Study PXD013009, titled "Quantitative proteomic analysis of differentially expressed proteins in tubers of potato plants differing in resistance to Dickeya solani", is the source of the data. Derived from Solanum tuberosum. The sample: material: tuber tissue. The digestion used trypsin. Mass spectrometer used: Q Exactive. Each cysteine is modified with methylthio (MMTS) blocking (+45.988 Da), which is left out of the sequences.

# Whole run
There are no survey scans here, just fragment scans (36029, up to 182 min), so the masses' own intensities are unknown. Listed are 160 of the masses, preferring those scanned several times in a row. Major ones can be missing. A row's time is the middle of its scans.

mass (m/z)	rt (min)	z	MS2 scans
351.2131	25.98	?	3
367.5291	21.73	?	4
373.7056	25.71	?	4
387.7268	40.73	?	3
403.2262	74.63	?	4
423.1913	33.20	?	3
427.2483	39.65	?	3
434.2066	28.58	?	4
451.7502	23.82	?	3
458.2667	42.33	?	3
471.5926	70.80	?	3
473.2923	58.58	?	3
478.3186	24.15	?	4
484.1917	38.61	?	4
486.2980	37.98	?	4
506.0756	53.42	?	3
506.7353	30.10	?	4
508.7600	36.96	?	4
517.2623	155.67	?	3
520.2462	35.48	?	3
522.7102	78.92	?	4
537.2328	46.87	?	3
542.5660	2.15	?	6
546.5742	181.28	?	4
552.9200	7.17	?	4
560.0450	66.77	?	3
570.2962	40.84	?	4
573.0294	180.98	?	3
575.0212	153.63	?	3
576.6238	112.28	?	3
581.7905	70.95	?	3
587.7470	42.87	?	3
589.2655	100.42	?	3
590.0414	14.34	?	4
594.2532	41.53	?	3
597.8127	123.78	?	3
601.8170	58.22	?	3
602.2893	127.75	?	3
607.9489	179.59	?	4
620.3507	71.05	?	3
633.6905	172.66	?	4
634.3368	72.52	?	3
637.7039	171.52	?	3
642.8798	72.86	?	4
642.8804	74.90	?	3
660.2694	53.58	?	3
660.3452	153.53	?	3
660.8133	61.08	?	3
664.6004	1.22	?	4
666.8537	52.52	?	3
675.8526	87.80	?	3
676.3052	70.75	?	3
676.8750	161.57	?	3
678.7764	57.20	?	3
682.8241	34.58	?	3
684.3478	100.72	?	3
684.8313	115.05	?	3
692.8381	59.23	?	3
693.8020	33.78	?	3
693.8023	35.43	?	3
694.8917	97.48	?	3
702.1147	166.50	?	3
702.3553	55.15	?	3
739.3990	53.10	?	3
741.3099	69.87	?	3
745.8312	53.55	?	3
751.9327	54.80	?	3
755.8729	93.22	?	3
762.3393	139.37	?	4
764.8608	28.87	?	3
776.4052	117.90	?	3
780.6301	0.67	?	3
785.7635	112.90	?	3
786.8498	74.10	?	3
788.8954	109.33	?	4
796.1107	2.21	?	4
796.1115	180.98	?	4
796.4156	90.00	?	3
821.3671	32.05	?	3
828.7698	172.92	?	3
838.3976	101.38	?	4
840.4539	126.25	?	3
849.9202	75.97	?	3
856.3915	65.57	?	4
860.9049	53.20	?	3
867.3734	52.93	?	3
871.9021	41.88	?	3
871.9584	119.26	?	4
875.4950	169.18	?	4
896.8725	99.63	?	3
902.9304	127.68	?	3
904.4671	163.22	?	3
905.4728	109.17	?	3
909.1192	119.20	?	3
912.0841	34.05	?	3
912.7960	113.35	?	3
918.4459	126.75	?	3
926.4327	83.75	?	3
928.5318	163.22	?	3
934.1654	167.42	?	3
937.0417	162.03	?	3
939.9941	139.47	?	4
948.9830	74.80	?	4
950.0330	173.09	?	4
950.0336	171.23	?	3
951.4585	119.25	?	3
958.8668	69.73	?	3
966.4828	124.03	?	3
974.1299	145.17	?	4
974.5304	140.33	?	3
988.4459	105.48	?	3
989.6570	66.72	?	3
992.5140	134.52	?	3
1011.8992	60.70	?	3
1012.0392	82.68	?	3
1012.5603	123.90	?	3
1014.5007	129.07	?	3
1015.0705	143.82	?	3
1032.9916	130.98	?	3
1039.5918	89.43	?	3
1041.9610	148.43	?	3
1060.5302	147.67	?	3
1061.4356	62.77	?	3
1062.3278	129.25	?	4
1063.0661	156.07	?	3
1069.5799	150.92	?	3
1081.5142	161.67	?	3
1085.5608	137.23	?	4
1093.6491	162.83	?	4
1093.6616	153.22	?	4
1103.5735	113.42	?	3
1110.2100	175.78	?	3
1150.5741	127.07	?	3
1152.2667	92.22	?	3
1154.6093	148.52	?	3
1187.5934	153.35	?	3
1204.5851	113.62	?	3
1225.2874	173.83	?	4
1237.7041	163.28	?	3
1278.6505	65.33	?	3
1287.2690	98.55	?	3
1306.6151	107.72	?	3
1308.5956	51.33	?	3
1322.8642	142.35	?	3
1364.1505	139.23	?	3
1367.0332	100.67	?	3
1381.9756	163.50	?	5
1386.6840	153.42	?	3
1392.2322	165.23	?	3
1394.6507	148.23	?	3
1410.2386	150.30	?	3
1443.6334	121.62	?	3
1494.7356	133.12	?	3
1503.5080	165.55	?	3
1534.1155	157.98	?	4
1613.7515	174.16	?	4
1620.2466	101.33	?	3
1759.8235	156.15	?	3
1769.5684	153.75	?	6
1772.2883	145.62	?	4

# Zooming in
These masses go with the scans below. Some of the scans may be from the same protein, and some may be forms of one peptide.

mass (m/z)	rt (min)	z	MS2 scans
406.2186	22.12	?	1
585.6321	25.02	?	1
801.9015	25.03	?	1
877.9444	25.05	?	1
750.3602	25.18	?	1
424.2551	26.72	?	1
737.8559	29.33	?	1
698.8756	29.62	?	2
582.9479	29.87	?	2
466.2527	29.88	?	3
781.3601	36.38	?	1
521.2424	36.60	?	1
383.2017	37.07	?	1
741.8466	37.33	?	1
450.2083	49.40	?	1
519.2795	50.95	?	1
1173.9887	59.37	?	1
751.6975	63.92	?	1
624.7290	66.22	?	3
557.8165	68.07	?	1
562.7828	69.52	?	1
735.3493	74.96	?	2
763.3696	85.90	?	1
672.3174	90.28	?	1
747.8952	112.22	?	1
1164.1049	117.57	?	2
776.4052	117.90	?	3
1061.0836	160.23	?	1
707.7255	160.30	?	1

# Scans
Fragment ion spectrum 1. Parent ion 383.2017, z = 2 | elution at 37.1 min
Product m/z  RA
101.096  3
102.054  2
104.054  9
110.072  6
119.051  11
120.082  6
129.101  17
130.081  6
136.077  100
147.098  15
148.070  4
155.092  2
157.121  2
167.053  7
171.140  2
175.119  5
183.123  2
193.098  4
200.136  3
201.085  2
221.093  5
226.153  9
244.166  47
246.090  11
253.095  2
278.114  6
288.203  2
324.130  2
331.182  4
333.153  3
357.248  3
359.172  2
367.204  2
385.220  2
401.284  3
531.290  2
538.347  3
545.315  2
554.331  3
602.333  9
Interpreted peaks: imm Y 136.077; y2 244.166; y1-18 129.101; internal GGM 246.090; imm M 104.054; y2-18 226.153; y6 602.333; b3 278.114; b2 221.093; a2 193.098; y3 357.248; y5 545.315
Best match: YGGMIPK
Confidence in the match: 95%
Close rivals: -
From: cAMP-regulated phosphoprotein 19-related protein (KY290_002318, A0ABQ7WQ84)

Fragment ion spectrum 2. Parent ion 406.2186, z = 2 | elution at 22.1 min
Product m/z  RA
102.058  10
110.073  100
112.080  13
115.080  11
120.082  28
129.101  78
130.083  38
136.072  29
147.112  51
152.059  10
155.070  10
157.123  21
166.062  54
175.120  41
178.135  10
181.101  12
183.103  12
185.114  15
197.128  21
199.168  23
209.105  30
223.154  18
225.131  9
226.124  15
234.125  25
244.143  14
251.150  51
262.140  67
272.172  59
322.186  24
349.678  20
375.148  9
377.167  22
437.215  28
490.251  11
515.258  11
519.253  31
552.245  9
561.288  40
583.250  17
Interpreted peaks: imm H 110.073; y1-18 129.101; y2 262.140; y1 147.112; b2 251.150; y5 561.288; internal HAID 437.215; b3 322.186; y3 377.167; y6^2 349.678; a2 223.154; y4 490.251
Best match: IHAIDDK
Confidence in the match: 99%
Close rivals: -
From: PR10 (LOC102582578, M0ZMA9)

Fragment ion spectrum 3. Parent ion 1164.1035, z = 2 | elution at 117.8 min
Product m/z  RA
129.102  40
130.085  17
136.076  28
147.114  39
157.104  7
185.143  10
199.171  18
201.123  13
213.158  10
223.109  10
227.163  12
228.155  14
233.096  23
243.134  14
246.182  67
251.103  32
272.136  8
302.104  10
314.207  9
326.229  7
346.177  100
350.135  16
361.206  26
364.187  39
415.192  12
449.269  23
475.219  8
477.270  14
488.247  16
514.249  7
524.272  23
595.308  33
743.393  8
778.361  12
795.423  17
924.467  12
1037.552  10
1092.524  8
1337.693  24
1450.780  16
Interpreted peaks: b3-18 346.177; y2 246.182; y1-18 129.102; b3 364.187; y1 147.114; y5 595.308; b2 251.103; imm Y 136.076; y3 361.206; y12 1337.693; y4 524.272; y1-17 130.085; y7 795.423; internal AYD 350.135; y13 1450.780; b4 477.270; internal IE 243.134; internal SL 201.123; b7 778.361; y8 924.467; a2 223.109; internal VL 213.158; y9 1037.552; internal SLI 314.207
Best match: YSLIEGDVLGDKLESIAYDVK
Confidence in the match: 99%
Close rivals: -
From: PR10 (LOC102582578, M0ZMA9)

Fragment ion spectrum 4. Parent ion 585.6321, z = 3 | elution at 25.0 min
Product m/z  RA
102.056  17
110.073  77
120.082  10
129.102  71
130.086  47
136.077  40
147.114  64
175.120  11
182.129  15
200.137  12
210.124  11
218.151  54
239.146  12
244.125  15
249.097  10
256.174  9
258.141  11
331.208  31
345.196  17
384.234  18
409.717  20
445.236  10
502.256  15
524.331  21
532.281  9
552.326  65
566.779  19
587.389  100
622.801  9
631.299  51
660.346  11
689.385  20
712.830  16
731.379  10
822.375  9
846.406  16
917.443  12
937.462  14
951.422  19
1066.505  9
Interpreted peaks: imm H 110.073; y1-18 129.102; b5 552.326; y1 147.114; y2 218.151; b11^2 631.299; y1-17 130.086; imm Y 136.077; a5 524.331; b6 689.385; b7^2 409.717; b10^2 566.779; b3 384.234; imm E 102.056; b6^2 345.196; b12^2 712.830; b9^2 502.256; y8 937.462; b8^2 445.236; y9 1066.505; b2 256.174
Best match: VRQPAHEANEEYIAK
Confidence in the match: 99%
Close rivals: -
From: catechol oxidase (LOC102604380, M1BMR6)

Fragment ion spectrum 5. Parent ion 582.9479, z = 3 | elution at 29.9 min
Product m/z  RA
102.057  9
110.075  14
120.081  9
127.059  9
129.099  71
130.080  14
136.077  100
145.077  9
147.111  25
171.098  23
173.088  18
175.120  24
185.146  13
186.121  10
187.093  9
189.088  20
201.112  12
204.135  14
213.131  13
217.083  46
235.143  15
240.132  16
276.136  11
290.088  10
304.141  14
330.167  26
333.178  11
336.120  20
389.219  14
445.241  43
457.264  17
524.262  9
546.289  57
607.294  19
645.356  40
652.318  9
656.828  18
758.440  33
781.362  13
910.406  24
Interpreted peaks: imm Y 136.077; y1 147.111; b3 336.120; y11^2 607.294; y12^2 656.828; y2 204.135
Best match: GDYVVSEEEHNVGKGK
Confidence in the match: 90%
Close rivals: -
From: PR10 (LOC102582578, M0ZMA9)

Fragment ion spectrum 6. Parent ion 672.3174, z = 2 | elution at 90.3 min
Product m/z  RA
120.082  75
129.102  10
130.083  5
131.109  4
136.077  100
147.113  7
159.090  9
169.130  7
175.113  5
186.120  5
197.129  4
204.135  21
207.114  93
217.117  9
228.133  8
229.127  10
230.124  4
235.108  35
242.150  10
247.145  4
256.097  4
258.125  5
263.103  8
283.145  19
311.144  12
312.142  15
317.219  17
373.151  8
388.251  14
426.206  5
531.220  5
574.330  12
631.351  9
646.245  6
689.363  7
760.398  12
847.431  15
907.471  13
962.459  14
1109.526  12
Interpreted peaks: imm Y 136.077; a2 207.114; imm F 120.082; b2 235.108; y2 204.135; y3 317.219; y8 847.431; y4 388.251; y9 962.459; y5 574.330; y10 1109.526; y7 760.398; y1-18 129.102; internal ALG 242.150; imm W 159.090; internal FD 263.103; internal ADW 373.151; y6 689.363; y1 147.113; internal WA 258.125
Best match: AYFDSADWALGK
Confidence in the match: 99%
Close rivals: -
From: cAMP-regulated phosphoprotein 19-related protein (KY290_002318, A0ABQ7WQ84)

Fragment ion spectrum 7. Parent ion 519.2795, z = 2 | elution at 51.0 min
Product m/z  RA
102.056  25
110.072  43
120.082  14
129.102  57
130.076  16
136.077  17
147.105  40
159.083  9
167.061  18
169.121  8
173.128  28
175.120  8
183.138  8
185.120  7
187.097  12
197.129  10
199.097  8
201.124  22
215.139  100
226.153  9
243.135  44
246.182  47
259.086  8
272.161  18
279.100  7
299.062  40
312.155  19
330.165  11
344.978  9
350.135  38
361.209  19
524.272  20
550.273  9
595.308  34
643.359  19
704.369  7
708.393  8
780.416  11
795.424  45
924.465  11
Relative to scan 3, the neutral mass is about 1289.65 Da lighter. Shared peaks include scan 3's y2, y3, y4, y5, y7 and y8.
Interpreted peaks: a2 215.139; y1-18 129.102; y2 246.182; y7 795.424; b2 243.135; internal AYD 350.135; y5 595.308; internal SI-28 173.128; imm E 102.056; internal SI 201.124; y4 524.272; y3 361.209; b3-18 312.155; internal SIA 272.161; imm Y 136.077; y8 924.465; b3 330.165; y6 708.393
Best match: LESIAYDVK
Confidence in the match: 99%
Close rivals: -
From: PR10 (LOC102582578, M0ZMA9)

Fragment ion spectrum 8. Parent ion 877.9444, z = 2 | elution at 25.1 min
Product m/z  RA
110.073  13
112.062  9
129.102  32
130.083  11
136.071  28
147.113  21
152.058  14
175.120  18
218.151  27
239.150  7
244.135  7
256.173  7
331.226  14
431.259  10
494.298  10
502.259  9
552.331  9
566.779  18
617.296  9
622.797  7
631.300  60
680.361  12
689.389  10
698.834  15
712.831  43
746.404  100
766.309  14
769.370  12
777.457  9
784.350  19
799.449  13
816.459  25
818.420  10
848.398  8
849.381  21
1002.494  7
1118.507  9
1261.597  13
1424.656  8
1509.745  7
The same neutral mass as scan 4, in a different charge state and at about the same time. Recurring here: that scan's b5, b6, b9^2, b10^2, b11^2, b12^2, y1 and y2.
Interpreted peaks: b11^2 631.300; b12^2 712.831; y1-18 129.102; y2 218.151; y1 147.113; b10^2 566.779; imm H 110.073; b11 1261.597; b13^2 769.370; y4 494.298; b6 689.389; b7 818.420; b9^2 502.259; b5 552.331; y7-18 848.398; b12 1424.656; b2-17 239.150; b11-17^2 622.797; b2 256.173
Best match: VRQPAHEANEEYIAK
Confidence in the match: 99%
Close rivals: -
From: catechol oxidase (LOC102604380, M1BMR6)

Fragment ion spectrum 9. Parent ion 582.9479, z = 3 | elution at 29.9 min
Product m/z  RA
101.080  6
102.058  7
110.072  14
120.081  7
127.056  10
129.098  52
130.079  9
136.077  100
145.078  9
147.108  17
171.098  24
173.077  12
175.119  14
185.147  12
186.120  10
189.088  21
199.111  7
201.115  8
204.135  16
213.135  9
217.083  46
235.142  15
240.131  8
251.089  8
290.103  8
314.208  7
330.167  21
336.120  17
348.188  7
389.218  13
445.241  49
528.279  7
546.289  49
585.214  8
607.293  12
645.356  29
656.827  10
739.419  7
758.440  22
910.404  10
Same precursor as scan 5 and at about the same time. Recurring here: scan 5's b3, y2, y11^2 and y12^2.
Interpreted peaks: imm Y 136.077; b3 336.120; y2 204.135; imm H 110.072; y11^2 607.293; y12^2 656.827; y7 739.419
Best match: GDYVVSEEEHNVGKGK
Confidence in the match: 90%
Close rivals: -
From: PR10 (LOC102582578, M0ZMA9)

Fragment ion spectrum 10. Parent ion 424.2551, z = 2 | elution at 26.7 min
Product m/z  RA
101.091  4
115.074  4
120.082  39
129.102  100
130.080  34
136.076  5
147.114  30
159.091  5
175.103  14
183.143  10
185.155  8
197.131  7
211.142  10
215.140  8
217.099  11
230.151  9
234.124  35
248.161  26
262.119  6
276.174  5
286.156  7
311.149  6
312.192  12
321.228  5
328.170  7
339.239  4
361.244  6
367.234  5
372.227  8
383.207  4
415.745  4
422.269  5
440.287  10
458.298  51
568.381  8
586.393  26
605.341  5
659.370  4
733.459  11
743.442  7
Interpreted peaks: y1-18 129.102; y4 458.298; imm F 120.082; a2 234.124; y1 147.114; y5 586.393; y2 248.161; internal PLT 312.192; y6 733.459; y4-18 440.287; y2-18 230.151; internal LT 215.140; y5-18 568.381; internal LT-18 197.131; y3 361.244; b2 262.119; y6^2 367.234; internal KPL 339.239; precursor-17^2 415.745
Best match: NFKPLTK
Confidence in the match: 99%
Close rivals: -
From: catechol oxidase (LOC102604380, M1BMR6)

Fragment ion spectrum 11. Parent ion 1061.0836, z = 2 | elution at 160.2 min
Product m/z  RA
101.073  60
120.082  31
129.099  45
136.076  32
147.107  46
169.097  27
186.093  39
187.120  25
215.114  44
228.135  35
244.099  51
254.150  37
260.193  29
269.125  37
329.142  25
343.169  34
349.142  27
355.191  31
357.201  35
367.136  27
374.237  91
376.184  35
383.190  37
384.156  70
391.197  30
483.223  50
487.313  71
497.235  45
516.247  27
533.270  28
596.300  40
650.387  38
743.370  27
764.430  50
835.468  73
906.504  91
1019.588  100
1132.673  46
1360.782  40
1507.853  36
Interpreted peaks: y9 1019.588; y8 906.504; y3 374.237; y7 835.468; y6 764.430; b5-18 483.223; y10 1132.673; b6-18 596.300; y12 1360.782; y5 650.387; y13 1507.853; internal LN 228.135; internal LFD 376.184; imm Y 136.076; imm F 120.082; internal NYL 391.197; b7-18 743.370
Best match: VDQGTLFDLILAANYLNIK
Confidence in the match: 99%
Close rivals: -
From: SKP1-like protein (KY290_008086, A0ABQ7W7W1)

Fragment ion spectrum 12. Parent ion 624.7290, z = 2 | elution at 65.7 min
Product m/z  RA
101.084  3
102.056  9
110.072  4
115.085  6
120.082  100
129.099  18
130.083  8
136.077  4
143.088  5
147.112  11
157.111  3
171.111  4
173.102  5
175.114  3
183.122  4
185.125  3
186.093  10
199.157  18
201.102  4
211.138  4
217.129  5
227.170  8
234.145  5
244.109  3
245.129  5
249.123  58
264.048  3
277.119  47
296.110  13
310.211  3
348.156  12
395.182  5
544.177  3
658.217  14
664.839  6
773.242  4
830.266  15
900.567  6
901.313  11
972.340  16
Interpreted peaks: imm F 120.082; a2 249.123; b2 277.119; y10 972.340; y8 830.266; y6 658.217; y2 296.110; b3 348.156; y1 147.112; y9 901.313; imm E 102.056; y3 395.182; y7 773.242; y4 544.177; internal GGC 264.048
Best match: FEAAGDGGCVCK
Confidence in the match: 99%
Close rivals: -
From: PR10 (LOC102582578, M0ZMA9)

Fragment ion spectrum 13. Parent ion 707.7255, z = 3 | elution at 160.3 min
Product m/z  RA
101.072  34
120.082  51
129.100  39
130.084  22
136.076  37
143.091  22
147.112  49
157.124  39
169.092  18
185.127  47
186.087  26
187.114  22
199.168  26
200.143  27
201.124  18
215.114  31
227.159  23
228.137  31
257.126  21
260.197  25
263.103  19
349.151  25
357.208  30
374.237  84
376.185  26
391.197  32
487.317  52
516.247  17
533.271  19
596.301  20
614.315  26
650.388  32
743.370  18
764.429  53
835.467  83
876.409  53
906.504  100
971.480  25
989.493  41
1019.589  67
The same neutral mass as scan 11, at another charge and at about the same time. Recurring here: scan 11's y3, y5, y6, y7, y8 and y9.
Interpreted peaks: y8 906.504; y3 374.237; y7 835.467; y9 1019.589; y6 764.429; b8 876.409; imm F 120.082; y1 147.112; internal LA 185.127; b9 989.493; imm Y 136.076; imm Q 101.072; internal NYL 391.197; y5 650.388; internal QG 186.087; b6 614.315; internal LFD 376.185; y2 260.197; internal ANY 349.151; b9-18 971.480; internal AAN 257.126; b6-18 596.301; internal FD 263.103; b7-18 743.370
Best match: VDQGTLFDLILAANYLNIK
Confidence in the match: 99%
Close rivals: -
From: SKP1-like protein (KY290_008086, A0ABQ7W7W1)

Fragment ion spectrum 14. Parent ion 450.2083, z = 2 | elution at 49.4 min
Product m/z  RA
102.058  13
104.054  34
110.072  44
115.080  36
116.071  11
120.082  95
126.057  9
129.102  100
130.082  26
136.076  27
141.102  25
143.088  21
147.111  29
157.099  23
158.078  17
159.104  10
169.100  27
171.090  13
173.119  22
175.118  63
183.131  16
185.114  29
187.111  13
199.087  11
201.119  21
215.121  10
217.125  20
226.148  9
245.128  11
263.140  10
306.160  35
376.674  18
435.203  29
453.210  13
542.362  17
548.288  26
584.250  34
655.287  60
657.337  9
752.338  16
Interpreted peaks: imm F 120.082; y1 175.118; y5 655.287; y4 584.250; imm M 104.054; y3-18 435.203; imm Y 136.076; y6^2 376.674; y6 752.338; y3 453.210; b2 245.128
Best match: FPAMYDR
Confidence in the match: 99%
Close rivals: -
From: catechol oxidase (LOC102604380, M1BMR6)

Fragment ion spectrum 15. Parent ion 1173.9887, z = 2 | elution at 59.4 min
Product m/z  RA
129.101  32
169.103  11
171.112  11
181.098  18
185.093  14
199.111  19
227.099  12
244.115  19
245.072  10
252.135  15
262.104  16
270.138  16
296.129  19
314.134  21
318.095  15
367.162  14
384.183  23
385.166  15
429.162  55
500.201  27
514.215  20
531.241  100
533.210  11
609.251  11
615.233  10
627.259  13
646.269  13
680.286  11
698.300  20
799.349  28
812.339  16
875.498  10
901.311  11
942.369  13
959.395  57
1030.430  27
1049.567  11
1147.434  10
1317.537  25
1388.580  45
Interpreted peaks: y5 531.241; y9 959.395; internal PSED 429.162; b14 1388.580; y10 1030.430; internal PSEGE 500.201; b13 1317.537; internal PSE 314.134; y5-17 514.215; b2-17 199.111; y2 262.104; internal PCA 318.095; internal SP 185.093; internal PSEDPT 627.259; y6 646.269; y9-17 942.369; internal GI 171.112; b11 1147.434
Best match: KSPCAPSEGEDGIAPSEDPTANE
Confidence in the match: 90%
Close rivals: -
From: cAMP-regulated phosphoprotein 19-related protein (KY290_002318, A0ABQ7WQ84)

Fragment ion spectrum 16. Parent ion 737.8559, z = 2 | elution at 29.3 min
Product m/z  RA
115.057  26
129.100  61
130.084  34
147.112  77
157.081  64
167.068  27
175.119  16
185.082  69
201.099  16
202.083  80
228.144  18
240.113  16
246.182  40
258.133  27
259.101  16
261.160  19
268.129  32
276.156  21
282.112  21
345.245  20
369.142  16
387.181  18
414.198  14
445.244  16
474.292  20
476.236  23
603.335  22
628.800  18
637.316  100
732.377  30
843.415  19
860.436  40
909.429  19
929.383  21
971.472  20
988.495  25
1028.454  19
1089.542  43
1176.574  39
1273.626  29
Interpreted peaks: y11^2 637.316; b2 202.083; y1 147.112; y9 1089.542; y2 246.182; y7 860.436; y10 1176.574; y1-17 130.084; y6 732.377; y11 1273.626; y8 988.495; y5 603.335; b3-17 282.112; y4 474.292; y8-17 971.472; y7-17 843.415; y11-17^2 628.800; b4-17 369.142; internal PSTQ 414.198
Best match: SNPSTQQEEEVVK
Confidence in the match: 99%
Close rivals: -
From: cAMP-regulated phosphoprotein 19-related protein (KY290_002318, A0ABQ7WQ84)

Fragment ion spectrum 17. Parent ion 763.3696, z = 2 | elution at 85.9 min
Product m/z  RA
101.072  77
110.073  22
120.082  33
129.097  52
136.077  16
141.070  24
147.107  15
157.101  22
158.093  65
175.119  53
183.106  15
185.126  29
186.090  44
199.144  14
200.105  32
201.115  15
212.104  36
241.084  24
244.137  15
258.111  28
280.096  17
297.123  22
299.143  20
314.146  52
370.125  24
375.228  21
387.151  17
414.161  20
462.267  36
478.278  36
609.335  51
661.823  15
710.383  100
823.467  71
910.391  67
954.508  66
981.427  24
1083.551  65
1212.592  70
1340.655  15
Interpreted peaks: y6 710.383; imm Q 101.072; y7 823.467; y10 1212.592; y8 954.508; a2 158.093; y9 1083.551; y1 175.119; b3 314.146; y5 609.335; b2 186.090; y4 462.267; imm F 120.082; internal QE 258.111; b3-17 297.123; internal QEE 387.151; y11-18^2 661.823; y11 1340.655
Best match: NAQEEMLTFSSIR
Confidence in the match: 99%
Close rivals: -
From: catechol oxidase (LOC102604380, M1BMR6)

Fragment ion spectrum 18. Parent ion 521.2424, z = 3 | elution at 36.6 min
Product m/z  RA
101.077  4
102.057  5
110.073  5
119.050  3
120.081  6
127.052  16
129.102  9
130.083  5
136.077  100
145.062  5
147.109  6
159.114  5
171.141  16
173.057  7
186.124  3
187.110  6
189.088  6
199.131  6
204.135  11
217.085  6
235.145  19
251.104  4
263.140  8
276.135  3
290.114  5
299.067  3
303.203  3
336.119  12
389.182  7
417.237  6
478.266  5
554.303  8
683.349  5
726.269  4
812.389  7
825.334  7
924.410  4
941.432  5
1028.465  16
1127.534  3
Compared with scan 9, this peptide measures about 185.12 Da lighter. Recurring here: that scan's b3 and y2. Shifted by that mass: scan 9's y7 to 554.303 (y5 here).
Interpreted peaks: imm Y 136.077; internal YV-28 235.145; y9 1028.465; b3 336.119; y2 204.135; y1-18 129.102; internal YV 263.140; y5 554.303; y7 812.389; b2 173.057; y2-17 187.110; a2 145.062; y8 941.432; imm H 110.073; y6 683.349; y8-17 924.410; y2-18 186.124; y10 1127.534; y3 303.203
Best match: GDYVVSEEEHNVGK
Confidence in the match: 99%
Close rivals: -
From: PR10 (LOC102582578, M0ZMA9)

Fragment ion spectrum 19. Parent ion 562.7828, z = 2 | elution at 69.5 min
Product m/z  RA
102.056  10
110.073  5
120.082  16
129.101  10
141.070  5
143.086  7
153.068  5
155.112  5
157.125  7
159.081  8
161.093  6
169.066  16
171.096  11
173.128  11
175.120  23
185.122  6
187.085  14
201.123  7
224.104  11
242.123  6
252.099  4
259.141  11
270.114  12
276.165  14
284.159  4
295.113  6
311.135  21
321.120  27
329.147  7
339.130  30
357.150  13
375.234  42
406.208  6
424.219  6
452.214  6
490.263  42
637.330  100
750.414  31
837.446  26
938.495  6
Interpreted peaks: y5 637.330; y3 375.234; y4 490.263; y6 750.414; y7 837.446; y1 175.120; imm F 120.082; y2 276.165; internal SL-28 173.128; y2-17 259.141; a1 102.056; internal SL 201.123; y8 938.495
Best match: EGTSLFDVTR
Confidence in the match: 99%
Close rivals: -
From: catechol oxidase (LOC102604380, M1BMR6)

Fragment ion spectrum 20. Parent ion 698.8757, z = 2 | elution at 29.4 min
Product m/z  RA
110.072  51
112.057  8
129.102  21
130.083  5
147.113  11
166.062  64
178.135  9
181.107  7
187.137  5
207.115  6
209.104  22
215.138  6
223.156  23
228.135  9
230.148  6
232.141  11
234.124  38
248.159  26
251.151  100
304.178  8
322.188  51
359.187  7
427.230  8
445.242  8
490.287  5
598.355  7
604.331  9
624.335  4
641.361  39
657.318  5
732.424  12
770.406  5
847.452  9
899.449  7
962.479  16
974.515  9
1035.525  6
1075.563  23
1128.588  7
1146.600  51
Compared with scan 2, this peptide measures about 585.31 Da heavier. The peaks in common include that scan's b2, b3 and y1. Moved by the same mass: scan 2's y2 to 847.452 (y7 here), y3 to 962.479 (y8 here), y4 to 1075.563 (y9 here), y5 to 1146.600 (y10 here).
Interpreted peaks: b2 251.151; y10 1146.600; imm H 110.072; b3 322.188; y2 248.159; a2 223.156; y9 1075.563; internal HA 209.104; y1-18 129.102; y8 962.479; y6 732.424; y1 147.113; y7 847.452; internal NL 228.135; y5 604.331; b3-18 304.178; internal HA-28 181.107; y10-18 1128.588; y2-18 230.148; y4 490.287
Best match: IHAIDDKNLETK
Confidence in the match: 99%
Close rivals: -
From: PR10 (LOC102582578, M0ZMA9)

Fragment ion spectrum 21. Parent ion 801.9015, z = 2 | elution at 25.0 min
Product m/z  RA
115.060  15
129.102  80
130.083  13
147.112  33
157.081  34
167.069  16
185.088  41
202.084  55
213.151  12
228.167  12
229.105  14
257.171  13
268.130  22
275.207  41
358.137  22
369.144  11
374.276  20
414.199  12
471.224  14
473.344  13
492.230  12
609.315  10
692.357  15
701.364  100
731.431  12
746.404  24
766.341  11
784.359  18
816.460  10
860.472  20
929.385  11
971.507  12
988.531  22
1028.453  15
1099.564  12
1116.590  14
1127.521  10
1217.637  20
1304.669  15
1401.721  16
Compared with scan 16, this peptide measures about 128.09 Da heavier. Recurring here: that scan's b2 and y1. Shifted by that mass: scan 16's y2 to 374.276 (y3 here), y5 to 731.431 (y6 here), y6 to 860.472 (y7 here), y7 to 988.531 (y8 here), y8 to 1116.590 (y9 here).
Interpreted peaks: y12^2 701.364; y1-18 129.102; b2 202.084; y2 275.207; y1 147.112; y8 988.531; y7 860.472; y3 374.276; y10 1217.637; y12 1401.721; y12-18^2 692.357; y11 1304.669; y9 1116.590; y4 473.344; internal PSTQ 414.199; y8-17 971.507; y6 731.431; y9-17 1099.564; b4-17 369.144
Best match: SNPSTQQEEEVVKK
Confidence in the match: 99%
Close rivals: -
From: cAMP-regulated phosphoprotein 19-related protein (KY290_002318, A0ABQ7WQ84)

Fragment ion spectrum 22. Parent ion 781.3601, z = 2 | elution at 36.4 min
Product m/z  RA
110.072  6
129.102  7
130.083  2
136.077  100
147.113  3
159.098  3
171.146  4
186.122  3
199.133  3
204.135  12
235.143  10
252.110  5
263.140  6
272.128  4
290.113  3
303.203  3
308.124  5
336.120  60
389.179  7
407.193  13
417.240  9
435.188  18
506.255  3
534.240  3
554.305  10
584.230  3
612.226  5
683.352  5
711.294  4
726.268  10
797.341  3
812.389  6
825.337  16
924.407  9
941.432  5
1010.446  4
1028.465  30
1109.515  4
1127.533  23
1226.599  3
The same neutral mass as scan 18, in a different charge state and at about the same time. Recurring here: scan 18's y2, y3, y5, y6, y7, y8, y9 and y10.
Interpreted peaks: imm Y 136.077; b3 336.120; y9 1028.465; y10 1127.533; b4 435.188; a4 407.193; y2 204.135; y5 554.305; internal YV-28 235.143; y8-17 924.407; y1-18 129.102; y7 812.389; imm H 110.072; internal YV 263.140; y8 941.432; internal HN 252.110; y6 683.352; a3 308.124; y9-18 1010.446; y10-18 1109.515; y1 147.113; y11 1226.599; y3 303.203; y2-18 186.122
Best match: GDYVVSEEEHNVGK
Confidence in the match: 99%
Close rivals: -
From: PR10 (LOC102582578, M0ZMA9)

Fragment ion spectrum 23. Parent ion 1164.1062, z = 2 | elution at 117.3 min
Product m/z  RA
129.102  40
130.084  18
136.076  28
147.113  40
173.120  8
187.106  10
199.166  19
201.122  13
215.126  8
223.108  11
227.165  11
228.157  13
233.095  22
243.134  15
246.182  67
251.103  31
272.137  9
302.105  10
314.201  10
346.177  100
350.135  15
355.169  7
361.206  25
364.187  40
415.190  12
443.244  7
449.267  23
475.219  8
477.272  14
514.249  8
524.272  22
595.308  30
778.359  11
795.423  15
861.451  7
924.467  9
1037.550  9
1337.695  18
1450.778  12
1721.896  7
Same precursor as scan 3. The peaks in common include scan 3's y3, y4, y5, y7, y8, y9, y12 and y13.
Interpreted peaks: b3-18 346.177; y2 246.182; y1 147.113; b3 364.187; y1-18 129.102; b2 251.103; y5 595.308; imm Y 136.076; y3 361.206; y4 524.272; b2-18 233.095; y12 1337.695; y1-17 130.084; y7 795.423; internal IE 243.134; internal AYD 350.135; b4 477.272; internal SL 201.122; y13 1450.778; b7 778.359; a2 223.108; y8 924.467; y9 1037.550; y16^2 861.451; y16 1721.896
Best match: YSLIEGDVLGDKLESIAYDVK
Confidence in the match: 99%
Close rivals: -
From: PR10 (LOC102582578, M0ZMA9)

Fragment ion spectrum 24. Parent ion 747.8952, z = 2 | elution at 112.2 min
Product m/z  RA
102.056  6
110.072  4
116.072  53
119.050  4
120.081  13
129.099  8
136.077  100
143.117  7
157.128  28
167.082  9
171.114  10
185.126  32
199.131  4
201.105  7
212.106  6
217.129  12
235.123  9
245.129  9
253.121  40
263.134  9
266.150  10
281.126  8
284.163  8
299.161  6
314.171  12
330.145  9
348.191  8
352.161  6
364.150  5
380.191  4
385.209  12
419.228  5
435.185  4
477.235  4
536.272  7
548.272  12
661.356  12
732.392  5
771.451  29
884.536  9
Interpreted peaks: imm Y 136.077; y2 253.121; b2 185.126; b6 661.356; b3 314.171; b4 385.209; b5 548.272; internal PSV-18 266.150; internal PSV 284.163; internal AYL 348.191; y5 536.272; imm E 102.056; internal EAY 364.150; internal IEAY 477.235
Best match: AIEAYLLANPSVYA
Confidence in the match: 99%
Close rivals: -
From: PR10 (LOC102582578, M0ZMA9)

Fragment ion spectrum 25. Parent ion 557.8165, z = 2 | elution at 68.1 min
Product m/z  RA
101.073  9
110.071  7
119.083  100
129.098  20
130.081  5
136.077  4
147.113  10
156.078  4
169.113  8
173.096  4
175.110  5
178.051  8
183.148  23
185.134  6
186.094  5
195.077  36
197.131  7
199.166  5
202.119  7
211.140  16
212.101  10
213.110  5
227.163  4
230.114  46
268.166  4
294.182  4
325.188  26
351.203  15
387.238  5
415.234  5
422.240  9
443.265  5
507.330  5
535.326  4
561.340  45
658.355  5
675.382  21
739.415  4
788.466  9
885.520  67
Interpreted peaks: y8 885.520; b2 230.114; y5 561.340; internal PLN 325.188; y6 675.382; y3 351.203; y1 147.113; b2-18 212.101; y7 788.466; b4-18 422.240; a2 202.119; y8^2 443.265; internal PIGF 415.234; y6-17 658.355; internal PLNPI 535.326; internal PIG 268.166; y2 294.182
Best match: TQPLNPIGFK
Confidence in the match: 99%
Close rivals: -
From: catechol oxidase (LOC102604380, M1BMR6)

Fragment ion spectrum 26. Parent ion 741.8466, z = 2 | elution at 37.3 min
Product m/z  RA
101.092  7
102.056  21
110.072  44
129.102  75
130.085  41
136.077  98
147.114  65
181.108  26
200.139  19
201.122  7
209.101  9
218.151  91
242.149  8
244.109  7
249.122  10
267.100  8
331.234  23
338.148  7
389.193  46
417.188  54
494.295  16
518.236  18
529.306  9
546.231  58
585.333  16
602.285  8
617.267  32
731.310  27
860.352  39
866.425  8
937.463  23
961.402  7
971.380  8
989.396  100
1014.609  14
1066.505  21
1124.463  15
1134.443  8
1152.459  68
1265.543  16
Against scan 8, the neutral mass is about 272.20 Da lighter. The peaks in common include scan 8's y1, y2 and y4. Moved by the same mass: that scan's b6 to 417.188 (b4 here), b7 to 546.231 (b5 here), b11 to 989.396 (b9 here), b12 to 1152.459 (b10 here).
Interpreted peaks: b9 989.396; imm Y 136.077; y2 218.151; y1-18 129.102; b10 1152.459; y1 147.114; b5 546.231; b4 417.188; a4 389.193; imm H 110.072; y1-17 130.085; b8 860.352; b6 617.267; b7 731.310; y3 331.234; y8 937.463; imm E 102.056; y9 1066.505; y2-18 200.139; a5 518.236; y4 494.295; b11 1265.543; a10 1124.463; b9-18 971.380; b10-18 1134.443; y10^2 602.285; y7 866.425; y2-17 201.122; internal AHE 338.148; a9 961.402
Best match: [Gln->pyro-Glu]-QPAHEANEEYIAK
Confidence in the match: 99%
Close rivals: -
From: catechol oxidase (LOC102604380, M1BMR6)

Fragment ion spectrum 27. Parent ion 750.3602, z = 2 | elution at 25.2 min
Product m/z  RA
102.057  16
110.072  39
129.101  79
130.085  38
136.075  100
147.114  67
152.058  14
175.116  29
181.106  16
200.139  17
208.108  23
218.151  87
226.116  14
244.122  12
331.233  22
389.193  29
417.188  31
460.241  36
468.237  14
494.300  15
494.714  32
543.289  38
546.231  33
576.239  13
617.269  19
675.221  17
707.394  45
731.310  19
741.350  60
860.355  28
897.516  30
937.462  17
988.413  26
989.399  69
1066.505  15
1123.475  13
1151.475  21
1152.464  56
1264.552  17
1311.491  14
Compared with scan 26, the neutral mass is about 17.03 Da heavier. The peaks in common include scan 26's y1, y2, y3, y4, y8 and y9.
Interpreted peaks: imm Y 136.075; y2 218.151; y1-18 129.101; b9-17 989.399; y1 147.114; precursor-18^2 741.350; b10-17 1152.464; imm H 110.072; y1-17 130.085; b5-17 546.231; b9-18^2 494.714; b4-17 417.188; b8-17 860.355; b9-18 988.413; b2-18 208.108; y3 331.233; b10-18 1151.475; b6-17 617.269; b7-17 731.310; y8 937.462; b11-18 1264.552; y2-18 200.139; y9 1066.505; y4 494.300; b2 226.116; b10-18^2 576.239
Best match: QPAHEANEEYIAK
Confidence in the match: 99%
Close rivals: -
From: catechol oxidase (LOC102604380, M1BMR6)

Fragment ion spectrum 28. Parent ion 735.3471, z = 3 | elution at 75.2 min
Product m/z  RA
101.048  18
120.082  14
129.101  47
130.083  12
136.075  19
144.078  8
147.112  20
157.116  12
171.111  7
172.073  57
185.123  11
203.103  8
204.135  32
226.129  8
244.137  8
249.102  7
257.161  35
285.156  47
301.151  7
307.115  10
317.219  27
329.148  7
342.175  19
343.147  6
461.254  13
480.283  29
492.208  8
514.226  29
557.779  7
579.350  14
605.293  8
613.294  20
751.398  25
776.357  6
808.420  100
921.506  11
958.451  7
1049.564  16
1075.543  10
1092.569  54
Interpreted peaks: y1-18 129.101; y1 147.112; imm F 120.082; a2 203.103; y8 958.451
Best match: TEDKASEDELKTFDSDFVK
Confidence in the match: 60%
Close rivals: -
From: SKP1-like protein (KY290_008086, A0ABQ7W7W1), if the peptide is right

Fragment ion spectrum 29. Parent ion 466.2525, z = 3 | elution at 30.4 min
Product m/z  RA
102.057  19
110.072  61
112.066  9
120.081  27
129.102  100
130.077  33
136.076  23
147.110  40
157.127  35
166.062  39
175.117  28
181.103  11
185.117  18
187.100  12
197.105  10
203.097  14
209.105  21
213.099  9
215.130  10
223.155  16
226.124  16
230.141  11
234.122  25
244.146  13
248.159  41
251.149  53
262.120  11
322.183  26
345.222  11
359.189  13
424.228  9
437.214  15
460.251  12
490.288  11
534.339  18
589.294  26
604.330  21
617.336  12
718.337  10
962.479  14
Same neutral mass as scan 20, in a different charge state. The peaks in common include scan 20's b2, b3, y2, y4, y5 and y8.
Interpreted peaks: y1-18 129.102; imm H 110.072; b2 251.149; y2 248.159; b3 322.183; y5 604.330; a2 223.155; internal HAID 437.214; y8 962.479; y3-18 359.189; precursor-18^3 460.251; y4 490.288; y7^2 424.228
Best match: IHAIDDKNLETK
Confidence in the match: 99%
Close rivals: -
From: PR10 (LOC102582578, M0ZMA9)

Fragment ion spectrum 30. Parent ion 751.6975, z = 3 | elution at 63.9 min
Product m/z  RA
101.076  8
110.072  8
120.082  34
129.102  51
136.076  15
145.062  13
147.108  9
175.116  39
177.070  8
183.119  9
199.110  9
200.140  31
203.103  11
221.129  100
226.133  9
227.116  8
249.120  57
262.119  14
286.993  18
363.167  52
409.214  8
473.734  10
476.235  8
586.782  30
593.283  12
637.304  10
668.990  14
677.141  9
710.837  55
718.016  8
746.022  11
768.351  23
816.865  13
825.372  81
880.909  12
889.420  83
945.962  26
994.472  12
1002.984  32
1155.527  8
Interpreted peaks: a2 221.129; y14^2 889.420; y13^2 825.372; b2 249.120; y11^2 710.837; b3 363.167; y1 175.116; imm F 120.082; y16^2 1002.984; y9^2 586.782; y15^2 945.962; y12^2 768.351; internal FN 262.119; y16^3 668.990; y13-17^2 816.865; y14-17^2 880.909; y16-17^2 994.472; precursor-17^3 746.022; y7^2 473.734; y10^2 637.304; y9-17 1155.527; y17^3 718.016; y6^2 409.214
Best match: TFNIKNDFTPEEEEEVRR
Confidence in the match: 99%
Close rivals: -
From: SKP1-like protein (KY290_008086, A0ABQ7W7W1)

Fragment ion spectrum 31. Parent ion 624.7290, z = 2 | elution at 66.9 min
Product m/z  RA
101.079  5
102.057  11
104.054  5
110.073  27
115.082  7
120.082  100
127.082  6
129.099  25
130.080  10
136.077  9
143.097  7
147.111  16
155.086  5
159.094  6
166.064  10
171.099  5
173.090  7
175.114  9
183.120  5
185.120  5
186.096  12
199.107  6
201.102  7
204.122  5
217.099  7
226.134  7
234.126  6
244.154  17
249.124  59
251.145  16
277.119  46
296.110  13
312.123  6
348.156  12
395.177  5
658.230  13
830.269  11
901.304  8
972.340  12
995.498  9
Same precursor as scan 12. Recurring here: scan 12's b2, b3, y1, y2, y3, y8, y9 and y10.
Interpreted peaks: imm F 120.082; a2 249.124; b2 277.119; y1 147.111; y2 296.110; b3 348.156; y10 972.340; y8 830.269; imm E 102.057; y9 901.304; y3 395.177
Best match: FEAAGDGGCVCK
Confidence in the match: 99%
Close rivals: -
From: PR10 (LOC102582578, M0ZMA9)

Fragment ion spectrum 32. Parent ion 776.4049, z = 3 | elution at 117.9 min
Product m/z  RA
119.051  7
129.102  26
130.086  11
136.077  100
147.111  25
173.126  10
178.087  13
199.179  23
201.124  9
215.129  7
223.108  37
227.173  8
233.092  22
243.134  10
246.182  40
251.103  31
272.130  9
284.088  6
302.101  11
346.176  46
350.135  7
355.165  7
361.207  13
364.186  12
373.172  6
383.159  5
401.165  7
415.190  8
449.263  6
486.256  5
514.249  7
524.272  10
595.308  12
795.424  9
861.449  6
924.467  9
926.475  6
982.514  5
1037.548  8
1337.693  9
Same neutral mass as scan 3, at another charge and at about the same time. Shared peaks include scan 3's y2, y3, y4, y5, y7, y8, y9 and y12.
Interpreted peaks: imm Y 136.077; b3-18 346.176; y2 246.182; a2 223.108; b2 251.103; y1-18 129.102; y1 147.111; internal LI-28 199.179; b2-18 233.092; y3 361.207; y5 595.308; b3 364.186; y1-17 130.086; y4 524.272; internal IE 243.134; y7 795.424; y12 1337.693; internal SL 201.124; y8 924.467; internal LI 227.173; y9 1037.548; internal AYD 350.135; internal EGDV 401.165; y16^2 861.449; internal DKLE 486.256; y18^2 982.514
Best match: YSLIEGDVLGDKLESIAYDVK
Confidence in the match: 99%
Close rivals: -
From: PR10 (LOC102582578, M0ZMA9)

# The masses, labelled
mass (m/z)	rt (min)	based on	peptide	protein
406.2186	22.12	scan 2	IHAIDDK	PR10 (M0ZMA9)
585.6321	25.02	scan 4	VRQPAHEANEEYIAK	catechol oxidase (M1BMR6)
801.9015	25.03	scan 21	SNPSTQQEEEVVKK	cAMP-regulated phosphoprotein 19-related protein (A0ABQ7WQ84)
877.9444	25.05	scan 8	VRQPAHEANEEYIAK	catechol oxidase (M1BMR6)
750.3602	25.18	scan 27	QPAHEANEEYIAK	catechol oxidase (M1BMR6)
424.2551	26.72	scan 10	NFKPLTK	catechol oxidase (M1BMR6)
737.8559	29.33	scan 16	SNPSTQQEEEVVK	cAMP-regulated phosphoprotein 19-related protein (A0ABQ7WQ84)
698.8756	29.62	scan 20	IHAIDDKNLETK	PR10 (M0ZMA9)
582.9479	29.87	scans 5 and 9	GDYVVSEEEHNVGKGK	PR10 (M0ZMA9)
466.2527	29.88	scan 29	IHAIDDKNLETK	PR10 (M0ZMA9)
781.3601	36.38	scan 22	GDYVVSEEEHNVGK	PR10 (M0ZMA9)
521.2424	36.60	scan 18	GDYVVSEEEHNVGK	PR10 (M0ZMA9)
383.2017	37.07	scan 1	YGGMIPK	cAMP-regulated phosphoprotein 19-related protein (A0ABQ7WQ84)
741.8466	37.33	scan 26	[Gln->pyro-Glu]-QPAHEANEEYIAK	catechol oxidase (M1BMR6)
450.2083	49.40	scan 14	FPAMYDR	catechol oxidase (M1BMR6)
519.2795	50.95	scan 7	LESIAYDVK	PR10 (M0ZMA9)
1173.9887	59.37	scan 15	KSPCAPSEGEDGIAPSEDPTANE	cAMP-regulated phosphoprotein 19-related protein (A0ABQ7WQ84)
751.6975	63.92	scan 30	TFNIKNDFTPEEEEEVRR	SKP1-like protein (A0ABQ7W7W1)
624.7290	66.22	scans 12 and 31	FEAAGDGGCVCK	PR10 (M0ZMA9)
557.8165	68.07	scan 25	TQPLNPIGFK	catechol oxidase (M1BMR6)
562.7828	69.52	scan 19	EGTSLFDVTR	catechol oxidase (M1BMR6)
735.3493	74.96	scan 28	TEDKASEDELKTFDSDFVK (uncertain)	SKP1-like protein (A0ABQ7W7W1), if the peptide is right
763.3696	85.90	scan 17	NAQEEMLTFSSIR	catechol oxidase (M1BMR6)
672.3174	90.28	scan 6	AYFDSADWALGK	cAMP-regulated phosphoprotein 19-related protein (A0ABQ7WQ84)
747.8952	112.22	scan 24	AIEAYLLANPSVYA	PR10 (M0ZMA9)
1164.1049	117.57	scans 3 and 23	YSLIEGDVLGDKLESIAYDVK	PR10 (M0ZMA9)
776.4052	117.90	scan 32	YSLIEGDVLGDKLESIAYDVK	PR10 (M0ZMA9)
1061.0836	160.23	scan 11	VDQGTLFDLILAANYLNIK	SKP1-like protein (A0ABQ7W7W1)
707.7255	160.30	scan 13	VDQGTLFDLILAANYLNIK	SKP1-like protein (A0ABQ7W7W1)

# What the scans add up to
- Scans 1, 6, 15, 16 and 21: 5 peptides of cAMP-regulated phosphoprotein 19-related protein (KY290_002318, A0ABQ7WQ84). These scans cover residues 11-24, 26-32, 44-55 and 84-106 of its 106 residues.
- Scans 2, 3, 5, 7, 9, 12, 18, 20, 22, 23, 24, 29, 31 and 32: 8 peptides of PR10 (LOC102582578, M0ZMA9). These scans cover residues 72-116, 125-140 and 147-160 of its 160 residues.
- Scans 4, 8, 10, 14, 17, 19, 25, 26 and 27: 7 peptides of catechol oxidase (LOC102604380, M1BMR6). These scans cover residues 139-153, 167-176, 244-260, 438-444 and 489-501 of its 598 residues.
- Scans 11, 13 and 30: 2 peptides of SKP1-like protein (KY290_008086, A0ABQ7W7W1). These scans cover residues 88-106 and 131-148 of its 155 residues. Scan 28 may belong here too.